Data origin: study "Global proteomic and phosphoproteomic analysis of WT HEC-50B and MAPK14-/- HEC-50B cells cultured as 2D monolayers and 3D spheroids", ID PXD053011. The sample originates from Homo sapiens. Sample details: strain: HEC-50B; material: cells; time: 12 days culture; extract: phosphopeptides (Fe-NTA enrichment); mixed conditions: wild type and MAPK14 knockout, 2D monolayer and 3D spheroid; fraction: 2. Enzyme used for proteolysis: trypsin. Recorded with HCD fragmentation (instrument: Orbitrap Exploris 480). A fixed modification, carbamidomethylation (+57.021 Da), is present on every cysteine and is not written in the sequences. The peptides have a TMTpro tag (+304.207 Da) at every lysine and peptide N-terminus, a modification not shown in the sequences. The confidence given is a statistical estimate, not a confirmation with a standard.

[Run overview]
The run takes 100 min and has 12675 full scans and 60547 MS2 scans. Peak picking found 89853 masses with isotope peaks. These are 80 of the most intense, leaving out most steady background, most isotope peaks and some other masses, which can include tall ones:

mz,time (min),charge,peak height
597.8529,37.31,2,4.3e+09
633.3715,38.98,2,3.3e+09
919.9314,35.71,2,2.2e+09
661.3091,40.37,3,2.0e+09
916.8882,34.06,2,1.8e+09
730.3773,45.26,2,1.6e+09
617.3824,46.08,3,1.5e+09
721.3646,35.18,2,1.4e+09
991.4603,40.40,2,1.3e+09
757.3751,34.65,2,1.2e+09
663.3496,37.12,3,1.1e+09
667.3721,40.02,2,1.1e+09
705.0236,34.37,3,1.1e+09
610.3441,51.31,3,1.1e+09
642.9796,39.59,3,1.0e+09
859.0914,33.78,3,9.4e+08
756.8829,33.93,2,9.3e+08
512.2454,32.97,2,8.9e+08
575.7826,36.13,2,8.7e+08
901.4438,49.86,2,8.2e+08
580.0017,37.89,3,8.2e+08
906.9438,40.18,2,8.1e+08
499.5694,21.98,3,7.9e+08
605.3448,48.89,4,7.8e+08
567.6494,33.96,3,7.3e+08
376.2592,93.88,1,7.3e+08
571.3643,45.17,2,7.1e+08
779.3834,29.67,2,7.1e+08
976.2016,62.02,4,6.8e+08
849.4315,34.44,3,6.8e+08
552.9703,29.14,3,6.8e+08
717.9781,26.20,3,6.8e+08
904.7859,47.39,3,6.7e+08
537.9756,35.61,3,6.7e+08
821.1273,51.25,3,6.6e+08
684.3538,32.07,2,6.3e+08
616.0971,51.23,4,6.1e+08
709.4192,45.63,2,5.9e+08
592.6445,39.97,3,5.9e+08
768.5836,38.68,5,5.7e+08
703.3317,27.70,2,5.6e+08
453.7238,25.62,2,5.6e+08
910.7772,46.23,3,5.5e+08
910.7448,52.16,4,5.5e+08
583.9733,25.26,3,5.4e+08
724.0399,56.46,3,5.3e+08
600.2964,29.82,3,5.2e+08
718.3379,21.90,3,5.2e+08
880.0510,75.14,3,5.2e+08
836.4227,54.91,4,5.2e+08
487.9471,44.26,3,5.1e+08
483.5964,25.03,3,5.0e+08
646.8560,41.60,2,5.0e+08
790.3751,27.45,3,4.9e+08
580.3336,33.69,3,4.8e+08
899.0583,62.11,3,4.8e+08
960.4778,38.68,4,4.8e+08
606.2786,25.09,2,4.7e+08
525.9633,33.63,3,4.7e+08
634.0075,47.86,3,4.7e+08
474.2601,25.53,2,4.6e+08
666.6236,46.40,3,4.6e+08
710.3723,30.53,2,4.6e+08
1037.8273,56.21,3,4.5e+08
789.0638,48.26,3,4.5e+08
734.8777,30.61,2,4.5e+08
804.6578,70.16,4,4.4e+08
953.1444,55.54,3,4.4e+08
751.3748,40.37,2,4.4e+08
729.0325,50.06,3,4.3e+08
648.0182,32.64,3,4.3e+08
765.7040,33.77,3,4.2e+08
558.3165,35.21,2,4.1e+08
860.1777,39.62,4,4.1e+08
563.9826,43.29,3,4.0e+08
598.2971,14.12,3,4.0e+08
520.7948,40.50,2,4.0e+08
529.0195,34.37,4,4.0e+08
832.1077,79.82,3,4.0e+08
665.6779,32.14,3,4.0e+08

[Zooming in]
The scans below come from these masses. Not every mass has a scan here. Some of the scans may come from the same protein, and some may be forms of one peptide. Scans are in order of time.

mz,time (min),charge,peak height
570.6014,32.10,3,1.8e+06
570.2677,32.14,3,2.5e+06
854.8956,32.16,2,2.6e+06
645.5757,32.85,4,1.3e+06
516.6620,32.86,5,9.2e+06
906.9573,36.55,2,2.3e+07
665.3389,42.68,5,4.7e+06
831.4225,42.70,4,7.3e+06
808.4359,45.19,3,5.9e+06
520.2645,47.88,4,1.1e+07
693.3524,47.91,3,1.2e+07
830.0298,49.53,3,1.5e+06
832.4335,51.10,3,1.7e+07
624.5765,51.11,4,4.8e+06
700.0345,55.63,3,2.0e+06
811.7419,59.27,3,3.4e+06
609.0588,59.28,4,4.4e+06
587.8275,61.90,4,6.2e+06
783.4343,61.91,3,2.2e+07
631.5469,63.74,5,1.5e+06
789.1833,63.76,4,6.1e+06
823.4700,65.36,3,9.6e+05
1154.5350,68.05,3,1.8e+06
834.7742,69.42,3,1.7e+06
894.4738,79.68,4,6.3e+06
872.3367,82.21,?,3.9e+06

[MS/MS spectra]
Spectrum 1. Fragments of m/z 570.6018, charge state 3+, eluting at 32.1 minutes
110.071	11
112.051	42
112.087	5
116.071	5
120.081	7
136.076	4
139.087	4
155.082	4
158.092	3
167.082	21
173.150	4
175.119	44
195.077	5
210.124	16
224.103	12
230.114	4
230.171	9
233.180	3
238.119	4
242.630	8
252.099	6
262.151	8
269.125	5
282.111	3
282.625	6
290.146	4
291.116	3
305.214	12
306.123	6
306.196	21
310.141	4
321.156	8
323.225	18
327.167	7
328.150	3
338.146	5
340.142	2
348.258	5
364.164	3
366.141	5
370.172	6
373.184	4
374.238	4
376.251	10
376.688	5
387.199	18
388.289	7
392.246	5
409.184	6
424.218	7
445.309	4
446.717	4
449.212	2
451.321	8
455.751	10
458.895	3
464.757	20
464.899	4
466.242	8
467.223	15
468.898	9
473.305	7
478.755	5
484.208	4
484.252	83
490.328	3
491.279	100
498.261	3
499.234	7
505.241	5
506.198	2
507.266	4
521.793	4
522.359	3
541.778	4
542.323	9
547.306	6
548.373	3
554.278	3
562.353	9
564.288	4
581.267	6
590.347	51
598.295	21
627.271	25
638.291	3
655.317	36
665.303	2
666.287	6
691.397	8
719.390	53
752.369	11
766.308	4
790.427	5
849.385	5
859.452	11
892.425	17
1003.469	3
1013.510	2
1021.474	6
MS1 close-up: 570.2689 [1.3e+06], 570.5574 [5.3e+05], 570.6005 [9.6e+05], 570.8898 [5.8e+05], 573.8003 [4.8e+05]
Possible identities:
1. ADVEAS[+79.9663]PGNPPDR via the M+1 peak	confident
Source protein: Transmembrane protein 51 (TMEM51, Q9NW97)
Assigned peaks: imm. R-NH3 (112.087), internal-PG (155.082), y1-NH3 (158.092), y1 (175.119), y4^2 (242.630), internal-PGN (269.125), y2 (290.146), whole tag (305.214), internal-PPD (310.141), a1 (348.258), y3-NH3 (370.172), b1 (376.251), y7^2 (376.688), y3 (387.199), y9-H3PO4^2 (446.717), y4-H2O (466.242), y4-NH3 (467.223), y4 (484.252), b2 (491.279), a3 (562.353), y5-NH3 (581.267), b3 (590.347), y5 (598.295), y6-NH3 (638.291), y6 (655.317), a4 (691.397), b4 (719.390), y7 (752.369), b5 (790.427), b6-H3PO4 (859.452), y9-H3PO4 (892.425), y10-H3PO4 (1021.474)

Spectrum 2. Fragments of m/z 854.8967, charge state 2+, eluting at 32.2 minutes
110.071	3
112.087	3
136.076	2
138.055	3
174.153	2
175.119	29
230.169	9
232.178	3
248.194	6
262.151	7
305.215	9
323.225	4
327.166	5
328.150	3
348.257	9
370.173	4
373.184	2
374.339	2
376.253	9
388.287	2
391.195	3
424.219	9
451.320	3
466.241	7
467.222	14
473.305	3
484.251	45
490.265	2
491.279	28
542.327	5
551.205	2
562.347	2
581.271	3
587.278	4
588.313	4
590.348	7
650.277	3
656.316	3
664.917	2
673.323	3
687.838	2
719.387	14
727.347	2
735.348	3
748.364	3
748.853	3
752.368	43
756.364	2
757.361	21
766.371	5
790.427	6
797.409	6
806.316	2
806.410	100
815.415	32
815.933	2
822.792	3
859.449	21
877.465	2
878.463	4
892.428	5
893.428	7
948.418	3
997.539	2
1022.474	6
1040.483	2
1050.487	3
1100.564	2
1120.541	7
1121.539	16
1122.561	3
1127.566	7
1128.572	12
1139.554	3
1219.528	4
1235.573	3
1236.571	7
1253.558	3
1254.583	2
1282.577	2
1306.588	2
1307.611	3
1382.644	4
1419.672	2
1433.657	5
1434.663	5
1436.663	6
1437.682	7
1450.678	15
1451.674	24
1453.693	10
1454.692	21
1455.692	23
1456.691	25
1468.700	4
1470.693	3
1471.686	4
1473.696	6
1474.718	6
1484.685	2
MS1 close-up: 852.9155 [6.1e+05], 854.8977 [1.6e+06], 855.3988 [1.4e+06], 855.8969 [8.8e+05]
Possible identities:
1. ADVEAS[+79.9663]PGNPPDR	confident
Source protein: Transmembrane protein 51 (TMEM51, Q9NW97)
Assigned peaks: imm. R-NH3 (112.087), y1 (175.119), whole tag (305.215), a1 (348.257), y3-NH3 (370.173), b1 (376.253), y4-H2O (466.241), y4-NH3 (467.222), y4 (484.251), b2 (491.279), a3 (562.347), y5-NH3 (581.271), b3 (590.348), b4 (719.387), y7-NH3 (735.348), y7 (752.368), b5 (790.427), b6-H3PO4 (859.449), y9-H3PO4 (892.428), y11-H3PO4 (1120.541), b9-H3PO4 (1127.566), y12-H3PO4 (1235.573)

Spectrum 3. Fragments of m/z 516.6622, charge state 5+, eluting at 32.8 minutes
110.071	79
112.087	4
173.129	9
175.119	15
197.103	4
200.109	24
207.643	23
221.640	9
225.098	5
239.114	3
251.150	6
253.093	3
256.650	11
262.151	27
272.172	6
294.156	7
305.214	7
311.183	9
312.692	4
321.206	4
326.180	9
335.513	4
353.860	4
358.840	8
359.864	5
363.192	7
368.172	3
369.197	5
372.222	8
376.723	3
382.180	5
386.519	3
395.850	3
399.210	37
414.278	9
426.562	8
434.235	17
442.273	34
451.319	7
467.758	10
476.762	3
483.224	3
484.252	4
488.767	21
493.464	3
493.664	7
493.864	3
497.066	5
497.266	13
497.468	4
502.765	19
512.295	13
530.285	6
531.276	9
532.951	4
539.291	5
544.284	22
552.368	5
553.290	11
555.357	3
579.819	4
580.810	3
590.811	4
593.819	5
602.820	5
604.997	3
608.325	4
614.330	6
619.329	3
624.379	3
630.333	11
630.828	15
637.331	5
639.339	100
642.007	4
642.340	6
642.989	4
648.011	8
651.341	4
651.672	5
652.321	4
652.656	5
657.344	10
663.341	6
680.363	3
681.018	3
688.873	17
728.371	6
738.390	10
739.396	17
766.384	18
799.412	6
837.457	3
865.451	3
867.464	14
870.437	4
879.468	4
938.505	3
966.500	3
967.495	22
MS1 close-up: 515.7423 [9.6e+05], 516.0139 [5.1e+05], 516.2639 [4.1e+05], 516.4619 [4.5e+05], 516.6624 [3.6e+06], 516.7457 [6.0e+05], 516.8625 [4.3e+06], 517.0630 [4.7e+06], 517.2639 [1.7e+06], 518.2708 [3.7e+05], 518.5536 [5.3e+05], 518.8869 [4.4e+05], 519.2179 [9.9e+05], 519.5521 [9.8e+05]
Possible identities:
1. HLS[+79.9663]QDHTVPGRPAASELHSR	confident
Source protein: Histone-lysine N-methyltransferase, H3 lysine-79 specific (DOT1L, Q8TEK3)
Assigned peaks: imm. H (110.071), imm. R-NH3 (112.087), y1 (175.119), internal-HS-CO (197.103), y3^2 (200.109), b1^2 (221.640), internal-HS (225.098), internal-HT (239.114), internal-LH (251.150), internal-DH (253.093), y4^2 (256.650), y2 (262.151), whole tag (305.214), internal-PGR (311.183), b3-H3PO4^2 (312.692), b6^3 (368.172), b4-H3PO4^2 (376.723), y3-NH3 (382.180), y3 (399.210), a1 (414.278), y12^3 (426.562), b5-H3PO4^2 (434.235), b1 (442.273), b5^2 (483.224), y9^2 (484.252), precursor-H3PO4^5 (497.066), b6-H3PO4^2 (502.765), y4 (512.295), b7-H3PO4^2 (553.290), b2 (555.357), y11^2 (590.811), b8-H3PO4^2 (602.820), b3-H3PO4 (624.379), y12-H2O^2 (630.333), y12-NH3^2 (630.828), y12^2 (639.339), y13-NH3^2 (680.363), y13^2 (688.873), y6 (728.371), y14^2 (739.396), y7 (799.412), b5-H3PO4 (867.464), y8 (870.437), y9 (967.495)

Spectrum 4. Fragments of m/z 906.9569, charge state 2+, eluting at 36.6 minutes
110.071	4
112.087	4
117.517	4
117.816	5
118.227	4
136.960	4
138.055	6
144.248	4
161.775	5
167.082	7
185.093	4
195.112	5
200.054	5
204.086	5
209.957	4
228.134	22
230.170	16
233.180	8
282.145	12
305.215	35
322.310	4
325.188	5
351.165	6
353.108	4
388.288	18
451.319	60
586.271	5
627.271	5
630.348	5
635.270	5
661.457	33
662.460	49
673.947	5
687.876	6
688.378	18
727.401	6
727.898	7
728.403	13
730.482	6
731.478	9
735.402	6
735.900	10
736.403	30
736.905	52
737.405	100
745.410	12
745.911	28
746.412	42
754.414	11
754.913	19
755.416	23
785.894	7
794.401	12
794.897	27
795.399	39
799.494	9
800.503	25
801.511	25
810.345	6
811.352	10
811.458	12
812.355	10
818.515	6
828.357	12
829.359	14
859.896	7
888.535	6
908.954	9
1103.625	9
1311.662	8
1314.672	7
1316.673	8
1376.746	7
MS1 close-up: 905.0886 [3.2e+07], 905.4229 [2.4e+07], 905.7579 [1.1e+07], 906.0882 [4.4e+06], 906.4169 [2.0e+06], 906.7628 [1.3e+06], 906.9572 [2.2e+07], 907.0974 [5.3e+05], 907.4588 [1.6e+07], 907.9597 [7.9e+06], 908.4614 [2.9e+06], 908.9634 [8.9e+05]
Possible identities: no reliable match

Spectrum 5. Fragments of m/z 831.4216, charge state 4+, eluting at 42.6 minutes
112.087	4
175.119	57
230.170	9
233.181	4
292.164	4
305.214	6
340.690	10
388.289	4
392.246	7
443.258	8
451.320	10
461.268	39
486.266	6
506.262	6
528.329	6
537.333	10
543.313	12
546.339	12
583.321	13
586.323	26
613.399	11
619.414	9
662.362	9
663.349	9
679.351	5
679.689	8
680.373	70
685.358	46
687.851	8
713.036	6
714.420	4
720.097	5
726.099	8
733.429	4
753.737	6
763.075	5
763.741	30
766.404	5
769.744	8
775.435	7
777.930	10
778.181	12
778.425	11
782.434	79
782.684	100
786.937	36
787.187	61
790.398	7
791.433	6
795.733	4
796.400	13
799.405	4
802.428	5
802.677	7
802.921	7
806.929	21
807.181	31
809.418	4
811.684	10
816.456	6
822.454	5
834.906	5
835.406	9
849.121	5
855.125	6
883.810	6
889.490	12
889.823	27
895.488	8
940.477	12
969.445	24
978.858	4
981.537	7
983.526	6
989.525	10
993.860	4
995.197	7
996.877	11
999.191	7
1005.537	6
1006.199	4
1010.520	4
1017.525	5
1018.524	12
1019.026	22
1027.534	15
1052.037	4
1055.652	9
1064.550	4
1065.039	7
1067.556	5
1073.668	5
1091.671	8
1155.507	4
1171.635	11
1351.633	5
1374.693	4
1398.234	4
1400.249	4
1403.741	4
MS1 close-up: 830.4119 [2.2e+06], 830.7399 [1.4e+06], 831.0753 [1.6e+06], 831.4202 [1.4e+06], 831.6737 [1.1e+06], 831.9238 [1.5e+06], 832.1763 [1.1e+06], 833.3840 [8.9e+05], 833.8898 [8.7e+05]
Possible identities:
1. SS[+79.9663]PKT[+79.9663]PPRRPVPVADCEPPPVDR	confident
Source protein: GRB2-associated-binding protein 1 (GAB1, Q13480)
Assigned peaks: imm. R-NH3 (112.087), y1 (175.119), y5^2 (292.164), whole tag (305.214), y6^2 (340.690), b1 (392.246), b2-H3PO4 (461.268), y4 (486.266), internal-PPPVD (506.262), y5 (583.321), b5-H3PO4^2 (586.323), y6-H2O (662.362), y6-NH3 (663.349), y6 (680.373), y18^3 (685.358), precursor-H3PO4^4 (806.929), precursor-H3PO4^4+i (807.181), y7 (809.418), y8 (969.445), y18-H2O^2 (1018.524), y18-NH3^2 (1019.026), y18^2 (1027.534), y10 (1155.507), b5-H3PO4 (1171.635), y12 (1351.633)

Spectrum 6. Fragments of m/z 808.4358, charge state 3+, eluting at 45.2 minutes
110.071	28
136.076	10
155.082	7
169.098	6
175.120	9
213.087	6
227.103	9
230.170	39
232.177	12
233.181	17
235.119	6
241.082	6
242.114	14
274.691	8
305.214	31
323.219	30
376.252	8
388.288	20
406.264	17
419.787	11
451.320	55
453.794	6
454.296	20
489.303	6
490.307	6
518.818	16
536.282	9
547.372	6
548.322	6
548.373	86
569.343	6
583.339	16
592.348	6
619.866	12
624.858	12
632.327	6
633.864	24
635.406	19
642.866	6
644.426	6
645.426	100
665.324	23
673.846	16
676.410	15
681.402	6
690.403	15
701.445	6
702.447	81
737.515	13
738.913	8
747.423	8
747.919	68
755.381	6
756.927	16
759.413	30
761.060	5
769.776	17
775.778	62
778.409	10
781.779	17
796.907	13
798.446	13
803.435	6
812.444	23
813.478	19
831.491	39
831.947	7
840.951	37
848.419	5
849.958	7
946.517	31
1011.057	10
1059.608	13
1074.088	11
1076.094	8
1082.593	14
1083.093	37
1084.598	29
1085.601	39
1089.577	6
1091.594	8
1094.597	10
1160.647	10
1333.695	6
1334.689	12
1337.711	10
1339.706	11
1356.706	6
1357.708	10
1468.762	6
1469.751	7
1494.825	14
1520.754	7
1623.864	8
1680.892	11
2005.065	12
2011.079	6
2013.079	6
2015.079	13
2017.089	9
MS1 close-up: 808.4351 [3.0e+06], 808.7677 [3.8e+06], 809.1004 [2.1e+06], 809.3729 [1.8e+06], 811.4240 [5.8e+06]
Possible identities:
1. TKS[+79.9663]EETLDEGPPK	confident
Source protein: Peptidyl-prolyl cis-trans isomerase FKBP3 (FKBP3, Q00688)
Assigned peaks: internal-GP (155.082), y2^2 (274.691), whole tag (305.214), y3^2 (323.219), b1 (406.264), b2^2 (419.787), y1 (451.320), b3-H3PO4^2 (454.296), b4-H3PO4^2 (518.818), y2 (548.373), b5-H3PO4^2 (583.339), b5^2 (632.327), b6-H3PO4^2 (633.864), y3 (645.426), b6-H2O^2 (673.846), b7-H3PO4^2 (690.403), y4 (702.447), b8-H3PO4^2 (747.919), precursor-H3PO4^3 (775.778), b8^2 (796.907), b9-H3PO4^2 (812.444), y5-H2O (813.478), y5 (831.491), b10-H3PO4^2 (840.951), y6 (946.517), y7 (1059.608), y8 (1160.647), b8-H3PO4 (1494.825), b9-H3PO4 (1623.864), b10-H3PO4 (1680.892)

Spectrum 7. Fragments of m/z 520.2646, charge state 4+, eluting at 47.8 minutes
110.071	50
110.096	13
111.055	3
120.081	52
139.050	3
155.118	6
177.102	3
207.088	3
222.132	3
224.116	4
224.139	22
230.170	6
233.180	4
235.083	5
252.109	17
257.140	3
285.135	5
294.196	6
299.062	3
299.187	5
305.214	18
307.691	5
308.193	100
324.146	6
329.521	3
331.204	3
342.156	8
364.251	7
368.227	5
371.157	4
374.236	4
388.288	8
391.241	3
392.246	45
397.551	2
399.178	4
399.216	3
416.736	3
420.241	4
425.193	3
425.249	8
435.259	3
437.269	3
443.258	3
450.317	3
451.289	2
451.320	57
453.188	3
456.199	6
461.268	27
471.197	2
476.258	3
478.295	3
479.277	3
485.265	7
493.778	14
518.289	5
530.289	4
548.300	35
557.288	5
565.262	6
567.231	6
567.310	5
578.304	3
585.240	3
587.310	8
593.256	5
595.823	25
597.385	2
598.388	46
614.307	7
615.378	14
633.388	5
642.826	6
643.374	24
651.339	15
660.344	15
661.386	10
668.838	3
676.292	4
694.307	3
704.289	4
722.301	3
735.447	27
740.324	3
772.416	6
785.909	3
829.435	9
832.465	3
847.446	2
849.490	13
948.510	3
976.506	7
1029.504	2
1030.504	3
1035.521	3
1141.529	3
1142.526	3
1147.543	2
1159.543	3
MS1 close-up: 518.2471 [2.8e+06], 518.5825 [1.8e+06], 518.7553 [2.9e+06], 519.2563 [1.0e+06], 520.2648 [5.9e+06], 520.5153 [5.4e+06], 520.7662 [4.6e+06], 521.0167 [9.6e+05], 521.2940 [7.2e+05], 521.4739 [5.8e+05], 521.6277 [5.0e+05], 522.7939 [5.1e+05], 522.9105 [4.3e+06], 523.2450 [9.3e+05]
Possible identities:
1. SSS[+79.9663]LEGFHNHFK	fairly confident
2. SS[+79.9663]SLEGFHNHFK	doubtful
The site of the modification is ambiguous.
Source protein: GRB2-associated-binding protein 1 (GAB1, Q13480)
Assigned peaks, assuming the first: imm. H (110.071), imm. F (120.081), internal-HN-CO (224.116), internal-HN (252.109), internal-FH-CO (257.140), internal-FH (285.135), whole tag (305.214), y5^3 (329.521), internal-GFH (342.156), a1 (364.251), y3^2 (368.227), b1 (392.246), y7^3 (397.551), internal-FHN (399.178), y4-NH3^2 (416.736), y4^2 (425.249), y1 (451.320), internal-GFHN (456.199), b2-H2O (461.268), internal-EGFH (471.197), b2 (479.277), y5-NH3^2 (485.265), y5^2 (493.778), b3-H3PO4 (548.300), y6^2 (567.310), y7-NH3^2 (587.310), y7^2 (595.823), y2 (598.388), y8-H2O^2 (651.339), y8^2 (660.344), b4-H3PO4 (661.386), y3 (735.447), y4-NH3 (832.465), b6-H3PO4 (847.446), y4 (849.490)

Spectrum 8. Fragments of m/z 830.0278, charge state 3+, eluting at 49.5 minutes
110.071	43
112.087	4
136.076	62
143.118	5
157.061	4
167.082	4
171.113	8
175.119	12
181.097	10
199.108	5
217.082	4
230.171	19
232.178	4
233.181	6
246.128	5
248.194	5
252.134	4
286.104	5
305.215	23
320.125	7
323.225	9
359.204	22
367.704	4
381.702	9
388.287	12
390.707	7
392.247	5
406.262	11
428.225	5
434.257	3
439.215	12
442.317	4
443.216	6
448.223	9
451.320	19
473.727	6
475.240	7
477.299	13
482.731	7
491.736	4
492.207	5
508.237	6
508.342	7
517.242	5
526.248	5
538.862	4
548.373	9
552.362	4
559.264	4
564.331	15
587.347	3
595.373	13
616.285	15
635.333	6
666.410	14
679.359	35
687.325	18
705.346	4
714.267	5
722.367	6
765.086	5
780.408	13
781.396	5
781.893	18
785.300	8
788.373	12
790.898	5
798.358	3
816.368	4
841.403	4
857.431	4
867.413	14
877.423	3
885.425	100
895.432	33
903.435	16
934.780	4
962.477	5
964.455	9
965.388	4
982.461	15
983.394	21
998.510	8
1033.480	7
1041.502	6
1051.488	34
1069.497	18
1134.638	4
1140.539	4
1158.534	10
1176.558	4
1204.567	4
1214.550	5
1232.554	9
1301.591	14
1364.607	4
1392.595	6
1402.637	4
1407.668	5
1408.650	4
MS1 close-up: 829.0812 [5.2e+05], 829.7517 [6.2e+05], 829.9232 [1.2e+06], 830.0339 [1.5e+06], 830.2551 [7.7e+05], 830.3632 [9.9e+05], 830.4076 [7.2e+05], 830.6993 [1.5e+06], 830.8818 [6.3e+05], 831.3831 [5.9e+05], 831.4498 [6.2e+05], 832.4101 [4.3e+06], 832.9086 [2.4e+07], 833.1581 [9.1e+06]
Possible identities:
1. TASDTDSSYCIPTAGMS[+79.9663]PSR	confident
Source protein: GRB2-associated-binding protein 1 (GAB1, Q13480)
Assigned peaks: imm. R-NH3 (112.087), imm. Y (136.076), internal-PT-CO (171.113), y1 (175.119), internal-PT-H2O (181.097), internal-PT (199.108), internal-DT (217.082), whole tag (305.215), y3 (359.204), b1 (406.262), y4-H3PO4 (428.225), y9-H3PO4^2 (443.216), b2 (477.299), y9^2 (492.207), y5-H3PO4 (559.264), b3 (564.331), y6-H3PO4 (616.285), b4 (679.359), y7-H3PO4 (687.325), y6 (714.267), b5 (780.408), y7 (785.300), y8-H3PO4 (788.373), b6-H2O (877.423), y9-H3PO4 (885.425), b6 (895.432), b7-H2O (964.455), y9-H2O (965.388), b7 (982.461), y9 (983.394), y10-H3PO4 (998.510), a8 (1041.502), b8-H2O (1051.488), b8 (1069.497), y11-H3PO4 (1158.534), a9 (1204.567), b9-H2O (1214.550), b9 (1232.554), b10 (1392.595)

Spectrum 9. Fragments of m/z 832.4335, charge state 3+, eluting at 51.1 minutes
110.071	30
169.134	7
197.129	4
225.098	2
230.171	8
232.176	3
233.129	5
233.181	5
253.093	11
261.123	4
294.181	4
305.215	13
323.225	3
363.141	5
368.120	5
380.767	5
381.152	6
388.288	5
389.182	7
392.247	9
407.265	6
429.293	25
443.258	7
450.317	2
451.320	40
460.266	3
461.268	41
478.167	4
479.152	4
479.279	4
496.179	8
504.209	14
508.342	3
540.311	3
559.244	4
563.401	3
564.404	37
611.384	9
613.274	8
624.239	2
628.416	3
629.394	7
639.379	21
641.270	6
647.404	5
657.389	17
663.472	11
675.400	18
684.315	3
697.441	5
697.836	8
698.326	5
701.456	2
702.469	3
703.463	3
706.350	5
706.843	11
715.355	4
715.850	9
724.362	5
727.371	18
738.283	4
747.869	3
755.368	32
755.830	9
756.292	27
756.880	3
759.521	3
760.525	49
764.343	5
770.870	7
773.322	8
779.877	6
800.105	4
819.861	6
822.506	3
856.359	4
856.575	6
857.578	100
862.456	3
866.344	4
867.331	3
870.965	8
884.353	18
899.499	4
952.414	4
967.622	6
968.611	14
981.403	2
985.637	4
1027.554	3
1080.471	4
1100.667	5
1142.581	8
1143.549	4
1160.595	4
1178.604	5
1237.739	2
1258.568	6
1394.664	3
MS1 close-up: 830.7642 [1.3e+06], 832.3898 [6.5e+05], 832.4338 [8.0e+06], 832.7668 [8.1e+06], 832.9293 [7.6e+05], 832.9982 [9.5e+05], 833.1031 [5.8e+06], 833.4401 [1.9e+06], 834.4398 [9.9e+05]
Possible identities:
1. SS[+79.9663]PVPYQDHDQPPVLK	confident
Source protein: Histone-lysine N-methyltransferase, H3 lysine-79 specific (DOT1L, Q8TEK3)
Assigned peaks: imm. H (110.071), internal-PV-CO (169.134), internal-PV (197.129), internal-DH-CO (225.098), internal-PY-CO (233.129), internal-DH (253.093), internal-PY (261.123), internal-PVP (294.181), whole tag (305.215), internal-DHD (368.120), y4^2 (380.767), internal-QDH (381.152), internal-PYQ (389.182), b1 (392.247), internal-PPVL (407.265), y5^2 (429.293), y1 (451.320), b2-H3PO4 (461.268), internal-QDHD (496.179), internal-PYQD (504.209), b2 (559.244), y2 (564.404), internal-PYQDH (641.270), b4-H3PO4 (657.389), y3 (663.472), b10-H3PO4^2 (706.843), a4 (727.371), b4 (755.368), b10^2 (755.830), internal-PYQDHD (756.292), y4 (760.525), b11-H3PO4^2 (770.870), b11^2 (819.861), y5 (857.578), y12-NH3^2 (862.456), y12^2 (870.965), y6-NH3 (968.611), y6 (985.637), y7 (1100.667), b7 (1143.549), b8-H3PO4 (1160.595), b8 (1258.568)

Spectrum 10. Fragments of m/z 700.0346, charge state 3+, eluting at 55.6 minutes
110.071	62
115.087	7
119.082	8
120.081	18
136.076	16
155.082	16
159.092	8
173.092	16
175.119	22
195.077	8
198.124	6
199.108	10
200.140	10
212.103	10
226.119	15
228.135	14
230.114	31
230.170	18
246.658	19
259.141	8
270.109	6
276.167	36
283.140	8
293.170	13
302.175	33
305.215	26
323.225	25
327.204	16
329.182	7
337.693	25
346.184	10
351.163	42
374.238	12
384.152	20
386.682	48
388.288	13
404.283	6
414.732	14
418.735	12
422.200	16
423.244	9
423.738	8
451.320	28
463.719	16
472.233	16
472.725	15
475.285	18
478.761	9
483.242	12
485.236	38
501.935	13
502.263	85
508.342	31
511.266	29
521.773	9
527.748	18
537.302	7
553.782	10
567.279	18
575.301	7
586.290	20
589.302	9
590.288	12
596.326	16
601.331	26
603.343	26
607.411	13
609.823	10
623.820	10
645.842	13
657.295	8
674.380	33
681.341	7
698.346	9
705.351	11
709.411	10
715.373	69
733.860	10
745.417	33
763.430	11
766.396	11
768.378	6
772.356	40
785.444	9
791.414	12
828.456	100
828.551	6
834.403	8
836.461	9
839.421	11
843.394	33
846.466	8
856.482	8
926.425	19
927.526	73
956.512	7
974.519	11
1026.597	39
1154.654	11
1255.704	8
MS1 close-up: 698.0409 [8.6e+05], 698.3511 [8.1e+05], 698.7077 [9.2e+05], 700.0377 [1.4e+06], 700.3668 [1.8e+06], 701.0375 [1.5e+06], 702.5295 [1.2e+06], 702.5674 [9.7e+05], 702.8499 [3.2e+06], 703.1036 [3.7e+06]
Possible identities:
1. S[+79.9663]TQAATQVVLNVPETR	fairly confident
2. ST[+79.9663]QAATQVVLNVPETR	doubtful
The site of the modification is ambiguous.
Source protein: Mitochondrial-processing peptidase subunit beta (PMPCB, O75439)
Assigned peaks, assuming the first: internal-AT-H2O (155.082), internal-AT (173.092), y1 (175.119), internal-QV-CO (200.140), internal-TQ-H2O (212.103), internal-QV (228.135), internal-TQ (230.114), y2-NH3 (259.141), y2 (276.167), whole tag (305.215), internal-QVV (327.204), internal-TQV (329.182), y7^2 (414.732), b2-H3PO4 (475.285), y4-NH3 (485.236), y4 (502.263), y5 (601.331), b3-H3PO4 (603.343), b4-H3PO4 (674.380), y6-NH3 (698.346), y6 (715.373), b5-H3PO4 (745.417), b4 (772.356), y7 (828.456), b5 (843.394), b6-H3PO4 (846.466), b6-H2O (926.425), y8 (927.526), b7-H3PO4 (974.519), y9 (1026.597), y10 (1154.654), y11 (1255.704)

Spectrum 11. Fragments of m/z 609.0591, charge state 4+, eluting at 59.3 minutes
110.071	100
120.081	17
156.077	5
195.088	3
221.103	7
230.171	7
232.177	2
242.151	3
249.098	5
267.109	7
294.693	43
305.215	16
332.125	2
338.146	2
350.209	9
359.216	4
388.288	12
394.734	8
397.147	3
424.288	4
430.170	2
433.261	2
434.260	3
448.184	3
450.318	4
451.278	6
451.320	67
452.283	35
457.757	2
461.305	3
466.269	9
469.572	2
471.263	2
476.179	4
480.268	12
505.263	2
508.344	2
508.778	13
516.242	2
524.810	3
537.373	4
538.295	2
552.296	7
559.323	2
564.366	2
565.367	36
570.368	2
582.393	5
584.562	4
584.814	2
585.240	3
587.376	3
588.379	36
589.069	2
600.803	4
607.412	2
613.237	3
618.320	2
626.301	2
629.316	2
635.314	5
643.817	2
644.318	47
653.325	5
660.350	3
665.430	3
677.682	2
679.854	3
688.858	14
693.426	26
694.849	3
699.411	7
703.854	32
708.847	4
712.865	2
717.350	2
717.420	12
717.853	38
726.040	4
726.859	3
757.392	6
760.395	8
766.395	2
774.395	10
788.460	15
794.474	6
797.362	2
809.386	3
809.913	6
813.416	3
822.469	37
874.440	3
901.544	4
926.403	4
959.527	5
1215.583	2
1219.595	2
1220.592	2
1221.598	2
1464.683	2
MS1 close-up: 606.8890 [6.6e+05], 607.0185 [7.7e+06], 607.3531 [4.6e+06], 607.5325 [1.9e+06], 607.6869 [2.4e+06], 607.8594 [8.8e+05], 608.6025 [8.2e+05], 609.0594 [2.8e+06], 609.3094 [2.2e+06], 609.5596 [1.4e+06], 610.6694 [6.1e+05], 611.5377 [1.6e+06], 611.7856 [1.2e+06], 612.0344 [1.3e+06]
Possible identities:
1. FLQEHGSDS[+79.9663]FLAEHK	fairly confident
Source protein: Peptidyl-prolyl cis-trans isomerase FKBP3 (FKBP3, Q00688)
Assigned peaks: imm. H (110.071), imm. F (120.081), internal-HG (195.088), internal-LQ (242.151), internal-EH-H2O (249.098), internal-EH (267.109), y2^2 (294.693), whole tag (305.215), internal-AEH (338.146), y6^3 (350.209), y3^2 (359.216), y4^2 (394.734), internal-HGSD (397.147), a1 (424.288), y5^2 (451.278), y1 (451.320), b1 (452.283), b5-H2O^2 (471.263), b5^2 (480.268), b6^2 (508.778), y6^2 (524.810), a2 (537.373), b7^2 (552.296), y7-H3PO4^2 (559.323), b2 (565.367), y2-H2O (570.368), precursor-H3PO4^4 (584.562), precursor-H3PO4^4+i (584.814), y2 (588.379), b8-H2O^2 (600.803), b9-H3PO4^2 (644.318), y9-H3PO4^2 (660.350), a3 (665.430), y10-H3PO4^2 (688.858), b3 (693.426), y3-H2O (699.411), y3 (717.420), b10-H3PO4^2 (717.853), y11-H3PO4^2 (757.392), b11-H3PO4^2 (774.395), y4 (788.460), a4 (794.474), b12-H3PO4^2 (809.913), b4 (822.469), b13-H3PO4^2 (874.440), y5 (901.544), b5 (959.527)

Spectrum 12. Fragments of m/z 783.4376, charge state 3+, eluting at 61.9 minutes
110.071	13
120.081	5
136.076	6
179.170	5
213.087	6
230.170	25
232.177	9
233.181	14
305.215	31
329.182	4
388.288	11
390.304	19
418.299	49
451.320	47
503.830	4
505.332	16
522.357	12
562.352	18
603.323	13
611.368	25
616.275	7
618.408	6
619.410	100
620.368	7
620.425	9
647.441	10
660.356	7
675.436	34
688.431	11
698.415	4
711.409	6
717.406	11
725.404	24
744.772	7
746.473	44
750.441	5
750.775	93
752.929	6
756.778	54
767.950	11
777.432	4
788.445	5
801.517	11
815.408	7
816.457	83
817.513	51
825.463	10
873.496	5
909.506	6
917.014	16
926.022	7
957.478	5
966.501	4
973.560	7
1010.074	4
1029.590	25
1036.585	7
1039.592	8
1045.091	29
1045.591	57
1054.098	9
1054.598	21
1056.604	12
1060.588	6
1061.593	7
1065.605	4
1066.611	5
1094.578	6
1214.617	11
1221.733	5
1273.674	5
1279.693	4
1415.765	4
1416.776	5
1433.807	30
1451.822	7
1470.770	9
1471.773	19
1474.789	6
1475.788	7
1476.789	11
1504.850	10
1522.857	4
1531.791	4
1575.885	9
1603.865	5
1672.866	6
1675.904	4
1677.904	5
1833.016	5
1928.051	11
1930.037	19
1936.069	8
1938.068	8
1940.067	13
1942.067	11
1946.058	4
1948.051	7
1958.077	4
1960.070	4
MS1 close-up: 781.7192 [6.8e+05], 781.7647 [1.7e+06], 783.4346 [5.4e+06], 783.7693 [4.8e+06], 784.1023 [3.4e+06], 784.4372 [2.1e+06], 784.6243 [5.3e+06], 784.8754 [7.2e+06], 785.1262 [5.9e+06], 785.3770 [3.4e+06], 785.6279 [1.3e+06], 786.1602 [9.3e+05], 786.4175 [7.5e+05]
Possible identities:
1. LSGLAAPDYTRLS[+79.9663]PAK	confident
Source protein: Histone-lysine N-methyltransferase, H3 lysine-79 specific (DOT1L, Q8TEK3)
Assigned peaks: imm. Y (136.076), internal-PD (213.087), whole tag (305.215), internal-SGLA (329.182), a1 (390.304), b1 (418.299), y1 (451.320), b2 (505.332), y2 (522.357), b3 (562.352), y8-H3PO4^2 (611.368), y3 (619.410), a4 (647.441), y8^2 (660.356), b4 (675.436), y4-H3PO4 (688.431), y10-H3PO4^2 (717.406), b11^2 (725.404), b5 (746.473), precursor-H3PO4^3 (750.775), y11-H3PO4^2 (752.929), precursor-H2O^3 (777.432), y12-H3PO4^2 (788.445), y5-H3PO4 (801.517), b13-H3PO4^2 (816.457), b6 (817.513), y14-H3PO4^2 (873.496), y15-H3PO4^2 (917.014), b8 (1029.590), y8-H3PO4 (1221.733), y10-H3PO4 (1433.807), y11-H3PO4 (1504.850), y10 (1531.791), y12-H3PO4 (1575.885), y15-H3PO4 (1833.016)

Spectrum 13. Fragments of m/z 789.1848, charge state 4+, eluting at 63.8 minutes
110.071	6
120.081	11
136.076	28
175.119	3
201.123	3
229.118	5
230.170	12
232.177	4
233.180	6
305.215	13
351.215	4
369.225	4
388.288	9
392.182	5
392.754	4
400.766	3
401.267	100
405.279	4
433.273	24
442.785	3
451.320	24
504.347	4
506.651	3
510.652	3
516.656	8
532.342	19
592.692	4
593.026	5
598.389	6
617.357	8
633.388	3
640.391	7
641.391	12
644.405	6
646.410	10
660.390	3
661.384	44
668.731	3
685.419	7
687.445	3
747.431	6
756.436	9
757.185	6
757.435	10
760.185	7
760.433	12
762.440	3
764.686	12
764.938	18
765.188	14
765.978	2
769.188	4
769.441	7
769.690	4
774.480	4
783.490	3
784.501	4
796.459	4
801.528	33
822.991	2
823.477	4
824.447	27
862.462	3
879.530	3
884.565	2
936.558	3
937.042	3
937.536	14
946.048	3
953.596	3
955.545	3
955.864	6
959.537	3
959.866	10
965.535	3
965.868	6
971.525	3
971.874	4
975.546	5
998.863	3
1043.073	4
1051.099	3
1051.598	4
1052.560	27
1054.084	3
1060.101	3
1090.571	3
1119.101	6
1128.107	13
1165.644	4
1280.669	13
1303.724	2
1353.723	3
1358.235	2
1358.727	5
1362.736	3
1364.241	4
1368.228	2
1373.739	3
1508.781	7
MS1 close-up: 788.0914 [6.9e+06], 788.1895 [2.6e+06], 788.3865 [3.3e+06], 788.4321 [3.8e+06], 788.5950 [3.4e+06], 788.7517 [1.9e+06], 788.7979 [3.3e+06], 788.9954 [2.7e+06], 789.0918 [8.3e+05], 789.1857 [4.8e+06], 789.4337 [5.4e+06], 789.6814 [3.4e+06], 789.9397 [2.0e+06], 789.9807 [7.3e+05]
Possible identities:
1. QVEYLDLDLDSGKST[+79.9663]PPRK	fairly confident
Source protein: GRB2-associated-binding protein 1 (GAB1, Q13480)
Assigned peaks: imm. Y (136.076), internal-VE-CO (201.123), internal-VE (229.118), whole tag (305.215), internal-PPR (351.215), internal-VEY (392.182), y4-NH3^2 (392.754), y4^2 (401.267), a1 (405.279), b1 (433.273), y5-H3PO4^2 (442.785), y1 (451.320), a2 (504.347), b2 (532.342), a3 (633.388), b3 (661.384), y3-NH3 (687.445), precursor-H3PO4^4 (764.686), precursor-H3PO4^4+i (764.938), precursor-H3PO4^4+2i (765.188), y9-H3PO4^2 (774.480), y4-NH3 (784.501), a4 (796.459), y4 (801.528), b4 (824.447), y5-H3PO4 (884.565), b5 (937.536), y12-H3PO4^2 (946.048), b13^2 (1043.073), b6 (1052.560), y14-H3PO4^2 (1060.101), b15-H3PO4^2 (1128.107), b7 (1165.644), b8 (1280.669), b10 (1508.781)

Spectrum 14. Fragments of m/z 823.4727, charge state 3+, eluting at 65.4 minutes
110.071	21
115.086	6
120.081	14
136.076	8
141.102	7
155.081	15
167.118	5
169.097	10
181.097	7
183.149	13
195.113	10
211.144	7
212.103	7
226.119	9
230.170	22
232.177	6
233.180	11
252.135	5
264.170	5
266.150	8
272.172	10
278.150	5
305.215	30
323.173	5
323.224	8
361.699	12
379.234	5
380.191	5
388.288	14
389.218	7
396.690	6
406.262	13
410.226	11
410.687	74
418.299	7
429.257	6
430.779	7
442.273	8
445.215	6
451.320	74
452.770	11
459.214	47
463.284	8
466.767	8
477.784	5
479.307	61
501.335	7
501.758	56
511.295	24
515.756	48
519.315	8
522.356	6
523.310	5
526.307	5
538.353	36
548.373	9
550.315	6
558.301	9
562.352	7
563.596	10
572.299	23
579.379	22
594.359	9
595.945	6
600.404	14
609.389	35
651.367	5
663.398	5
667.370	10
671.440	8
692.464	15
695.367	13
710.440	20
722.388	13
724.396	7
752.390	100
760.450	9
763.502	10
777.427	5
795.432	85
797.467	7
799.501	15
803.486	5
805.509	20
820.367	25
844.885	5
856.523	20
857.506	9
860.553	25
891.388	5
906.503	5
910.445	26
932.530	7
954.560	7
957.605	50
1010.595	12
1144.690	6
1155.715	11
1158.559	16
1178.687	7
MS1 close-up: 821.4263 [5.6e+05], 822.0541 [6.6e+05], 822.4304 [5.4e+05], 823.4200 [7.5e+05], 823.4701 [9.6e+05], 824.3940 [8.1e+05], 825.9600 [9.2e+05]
Possible identities:
1. HS[+79.9663]PNPLLVAPTPPALQK	confident
Source protein: Histone-lysine N-methyltransferase, H3 lysine-79 specific (DOT1L, Q8TEK3)
Assigned peaks: imm. H (110.071), internal-PPA (266.150), whole tag (305.215), b4-H3PO4^2 (361.699), internal-PPAL (379.234), b5-H3PO4^2 (410.226), b4^2 (410.687), y5^2 (430.779), b1 (442.273), y1 (451.320), b5^2 (459.214), b6-H3PO4^2 (466.767), y6^2 (479.307), b2-H3PO4 (511.295), b6^2 (515.756), b7-H3PO4^2 (523.310), y2-NH3 (562.352), b7^2 (572.299), y2 (579.379), y3 (692.464), b4-H3PO4 (722.388), y4 (763.502), b4 (820.367), y5 (860.553), b6-H3PO4 (932.530), y6 (957.605), b8-H3PO4 (1144.690), y8 (1155.715)

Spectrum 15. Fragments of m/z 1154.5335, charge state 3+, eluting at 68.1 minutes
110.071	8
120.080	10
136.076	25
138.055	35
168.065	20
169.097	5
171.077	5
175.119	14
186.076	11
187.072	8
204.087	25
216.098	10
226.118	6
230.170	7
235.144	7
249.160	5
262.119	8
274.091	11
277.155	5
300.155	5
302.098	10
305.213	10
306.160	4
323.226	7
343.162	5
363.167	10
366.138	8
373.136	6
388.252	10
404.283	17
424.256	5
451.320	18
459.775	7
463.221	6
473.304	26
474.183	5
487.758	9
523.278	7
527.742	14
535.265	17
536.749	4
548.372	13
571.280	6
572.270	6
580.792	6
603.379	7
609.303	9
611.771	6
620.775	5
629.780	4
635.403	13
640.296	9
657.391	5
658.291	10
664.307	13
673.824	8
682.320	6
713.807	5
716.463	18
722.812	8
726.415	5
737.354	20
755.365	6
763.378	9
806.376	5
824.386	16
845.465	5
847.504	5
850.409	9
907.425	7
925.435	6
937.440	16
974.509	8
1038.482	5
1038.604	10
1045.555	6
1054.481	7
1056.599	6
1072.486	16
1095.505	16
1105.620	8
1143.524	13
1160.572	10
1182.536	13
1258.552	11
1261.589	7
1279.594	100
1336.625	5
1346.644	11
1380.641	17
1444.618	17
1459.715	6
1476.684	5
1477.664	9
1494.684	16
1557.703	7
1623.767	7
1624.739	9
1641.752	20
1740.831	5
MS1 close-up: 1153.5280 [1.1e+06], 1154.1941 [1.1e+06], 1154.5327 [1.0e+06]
Possible identities:
1. VS[+79.9663]PSSTEADGELYVFNTPSGTSSVETQMR via the M+1 peak	confident
Source protein: GRB2-associated-binding protein 1 (GAB1, Q13480)
Assigned peaks: imm. F (120.080), imm. Y (136.076), y1 (175.119), internal-AD (187.072), internal-NT (216.098), internal-LY-CO (249.160), internal-FN (262.119), internal-LY (277.155), internal-GEL (300.155), internal-DGE (302.098), whole tag (305.213), y2 (306.160), internal-TPSG (343.162), internal-FNT (363.167), internal-EADG (373.136), b1 (404.283), internal-GELY (463.221), b2-H3PO4 (473.304), y4 (535.265), b2 (571.280), y12^2 (640.296), b4-H3PO4 (657.391), y5 (664.307), b4-H2O (737.354), b4 (755.365), y6 (763.378), b5-H2O (824.386), b6-H3PO4 (845.465), y7 (850.409), b6-H2O (925.435), y8 (937.440), b7-H3PO4 (974.509), y9 (1038.482), b8-H3PO4 (1045.555), b7-H2O (1054.481), b7 (1072.486), y10 (1095.505), b8 (1143.524), b9-H3PO4 (1160.572), y11 (1182.536), b9 (1258.552), y12-H2O (1261.589), y12 (1279.594), b11-H3PO4 (1346.644), y13 (1380.641), b11 (1444.618), b12-H3PO4 (1459.715), y14-H2O (1476.684), y14-NH3 (1477.664), y14 (1494.684), b12 (1557.703), y15-NH3 (1624.739), y15 (1641.752), y16 (1740.831)

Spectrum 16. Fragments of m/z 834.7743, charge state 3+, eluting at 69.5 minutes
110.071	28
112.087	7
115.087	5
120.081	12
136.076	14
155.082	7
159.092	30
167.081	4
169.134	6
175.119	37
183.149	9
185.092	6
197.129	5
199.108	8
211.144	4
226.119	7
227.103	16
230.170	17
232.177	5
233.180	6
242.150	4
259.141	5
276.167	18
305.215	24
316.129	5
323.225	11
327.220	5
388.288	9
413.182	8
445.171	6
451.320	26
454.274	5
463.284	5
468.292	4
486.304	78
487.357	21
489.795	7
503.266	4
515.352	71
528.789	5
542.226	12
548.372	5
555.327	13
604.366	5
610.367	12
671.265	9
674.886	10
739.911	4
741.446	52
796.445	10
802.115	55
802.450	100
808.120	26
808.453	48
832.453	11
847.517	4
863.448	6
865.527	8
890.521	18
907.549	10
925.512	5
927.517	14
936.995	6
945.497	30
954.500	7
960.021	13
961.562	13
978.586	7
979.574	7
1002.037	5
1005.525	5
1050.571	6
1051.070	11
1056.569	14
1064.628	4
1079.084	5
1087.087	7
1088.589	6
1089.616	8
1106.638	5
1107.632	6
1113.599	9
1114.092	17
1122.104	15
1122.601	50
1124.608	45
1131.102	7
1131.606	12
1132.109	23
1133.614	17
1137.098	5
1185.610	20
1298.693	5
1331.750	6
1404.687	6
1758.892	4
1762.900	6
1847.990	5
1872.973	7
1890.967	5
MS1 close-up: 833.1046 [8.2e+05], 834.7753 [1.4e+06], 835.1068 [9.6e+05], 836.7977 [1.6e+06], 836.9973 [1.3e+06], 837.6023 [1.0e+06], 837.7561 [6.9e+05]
Possible identities:
1. PLPEWEELQAPVRS[+79.9663]PITR	confident
Source protein: GRB2-associated-binding protein 1 (GAB1, Q13480)
Assigned peaks: imm. R-NH3 (112.087), imm. W (159.092), internal-PV-CO (169.134), y1 (175.119), internal-LP-CO (183.149), internal-PV (197.129), internal-PE-CO (199.108), internal-LP (211.144), internal-PE (227.103), internal-LQ (242.150), y2-NH3 (259.141), y2 (276.167), whole tag (305.215), internal-EW (316.129), internal-PEW (413.182), internal-EWE (445.171), y8-H3PO4^2 (454.274), y4-H2O (468.292), y4 (486.304), a2 (487.357), y9-H3PO4^2 (489.795), y8^2 (503.266), b2 (515.352), internal-PEWE (542.226), y5-H3PO4 (555.327), y11-H3PO4^2 (610.367), internal-PEWEE (671.265), y12-H3PO4^2 (674.886), b4 (741.446), precursor-H3PO4^3 (802.115), precursor-H3PO4^3+i (802.450), y14-H3PO4^2 (832.453), y8-H3PO4 (907.549), b13^2 (925.512), y16-H3PO4^2 (945.497), b14-H3PO4^2 (960.021), y9-H3PO4 (978.586), y17-H3PO4^2 (1002.037), y8 (1005.525), b6 (1056.569), y10-H3PO4 (1106.638), y10-H3PO4+i (1107.632), b7 (1185.610), b8 (1298.693)

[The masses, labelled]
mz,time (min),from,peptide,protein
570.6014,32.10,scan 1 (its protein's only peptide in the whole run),ADVEAS[+79.9663]PGNPPDR via the M+1 peak,TMEM51 (rests on one peptide)
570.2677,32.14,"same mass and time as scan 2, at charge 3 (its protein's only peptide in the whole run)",ADVEAS[+79.9663]PGNPPDR,TMEM51 (rests on one peptide)
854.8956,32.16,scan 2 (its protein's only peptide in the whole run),ADVEAS[+79.9663]PGNPPDR,TMEM51 (rests on one peptide)
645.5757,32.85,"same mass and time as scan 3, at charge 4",HLS[+79.9663]QDHTVPGRPAASELHSR,DOT1L
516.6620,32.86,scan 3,HLS[+79.9663]QDHTVPGRPAASELHSR,DOT1L
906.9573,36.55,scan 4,unknown,-
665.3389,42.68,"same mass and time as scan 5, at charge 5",SS[+79.9663]PKT[+79.9663]PPRRPVPVADCEPPPVDR,GAB1
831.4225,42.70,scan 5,SS[+79.9663]PKT[+79.9663]PPRRPVPVADCEPPPVDR,GAB1
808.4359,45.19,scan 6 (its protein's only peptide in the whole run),TKS[+79.9663]EETLDEGPPK,FKBP3 (rests on one peptide)
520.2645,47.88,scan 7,SSS[+79.9663]LEGFHNHFK (site uncertain),GAB1
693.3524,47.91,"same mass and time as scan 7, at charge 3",SSS[+79.9663]LEGFHNHFK (site uncertain),GAB1
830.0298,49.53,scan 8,TASDTDSSYCIPTAGMS[+79.9663]PSR,GAB1
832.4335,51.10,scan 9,SS[+79.9663]PVPYQDHDQPPVLK,DOT1L
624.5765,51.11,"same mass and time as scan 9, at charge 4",SS[+79.9663]PVPYQDHDQPPVLK,DOT1L
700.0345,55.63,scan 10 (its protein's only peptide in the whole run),S[+79.9663]TQAATQVVLNVPETR (site uncertain),PMPCB (rests on one peptide)
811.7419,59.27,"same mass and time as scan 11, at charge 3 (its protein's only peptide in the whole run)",FLQEHGSDS[+79.9663]FLAEHK,FKBP3 (rests on one peptide)
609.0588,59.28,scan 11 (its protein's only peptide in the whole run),FLQEHGSDS[+79.9663]FLAEHK,FKBP3 (rests on one peptide)
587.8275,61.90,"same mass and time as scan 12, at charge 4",LSGLAAPDYTRLS[+79.9663]PAK,DOT1L
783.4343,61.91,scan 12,LSGLAAPDYTRLS[+79.9663]PAK,DOT1L
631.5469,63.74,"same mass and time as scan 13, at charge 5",QVEYLDLDLDSGKST[+79.9663]PPRK,GAB1
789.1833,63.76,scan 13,QVEYLDLDLDSGKST[+79.9663]PPRK,GAB1
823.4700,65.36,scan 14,HS[+79.9663]PNPLLVAPTPPALQK,DOT1L
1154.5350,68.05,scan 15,VS[+79.9663]PSSTEADGELYVFNTPSGTSSVETQMR via the M+1 peak,GAB1
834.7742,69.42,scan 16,PLPEWEELQAPVRS[+79.9663]PITR,GAB1
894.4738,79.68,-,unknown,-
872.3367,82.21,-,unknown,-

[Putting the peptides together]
- Scans 3, 9, 12 and 14: 4 peptides of Histone-lysine N-methyltransferase, H3 lysine-79 specific (DOT1L, Q8TEK3). These scans cover residues 470-486, 763-778, 784-803 and 1152-1167 of its 1537 residues.
- Scans 5, 7, 8, 13, 15 and 16: 6 peptides of GRB2-associated-binding protein 1 (GAB1, Q13480). These scans cover residues 273-301, 365-384, 417-428, 499-521, 538-555 and 624-642 of its 694 residues.
- Scans 6 and 11: 2 peptides of Peptidyl-prolyl cis-trans isomerase FKBP3 (FKBP3, Q00688). These scans cover residues 28-42 and 98-110 of its 224 residues.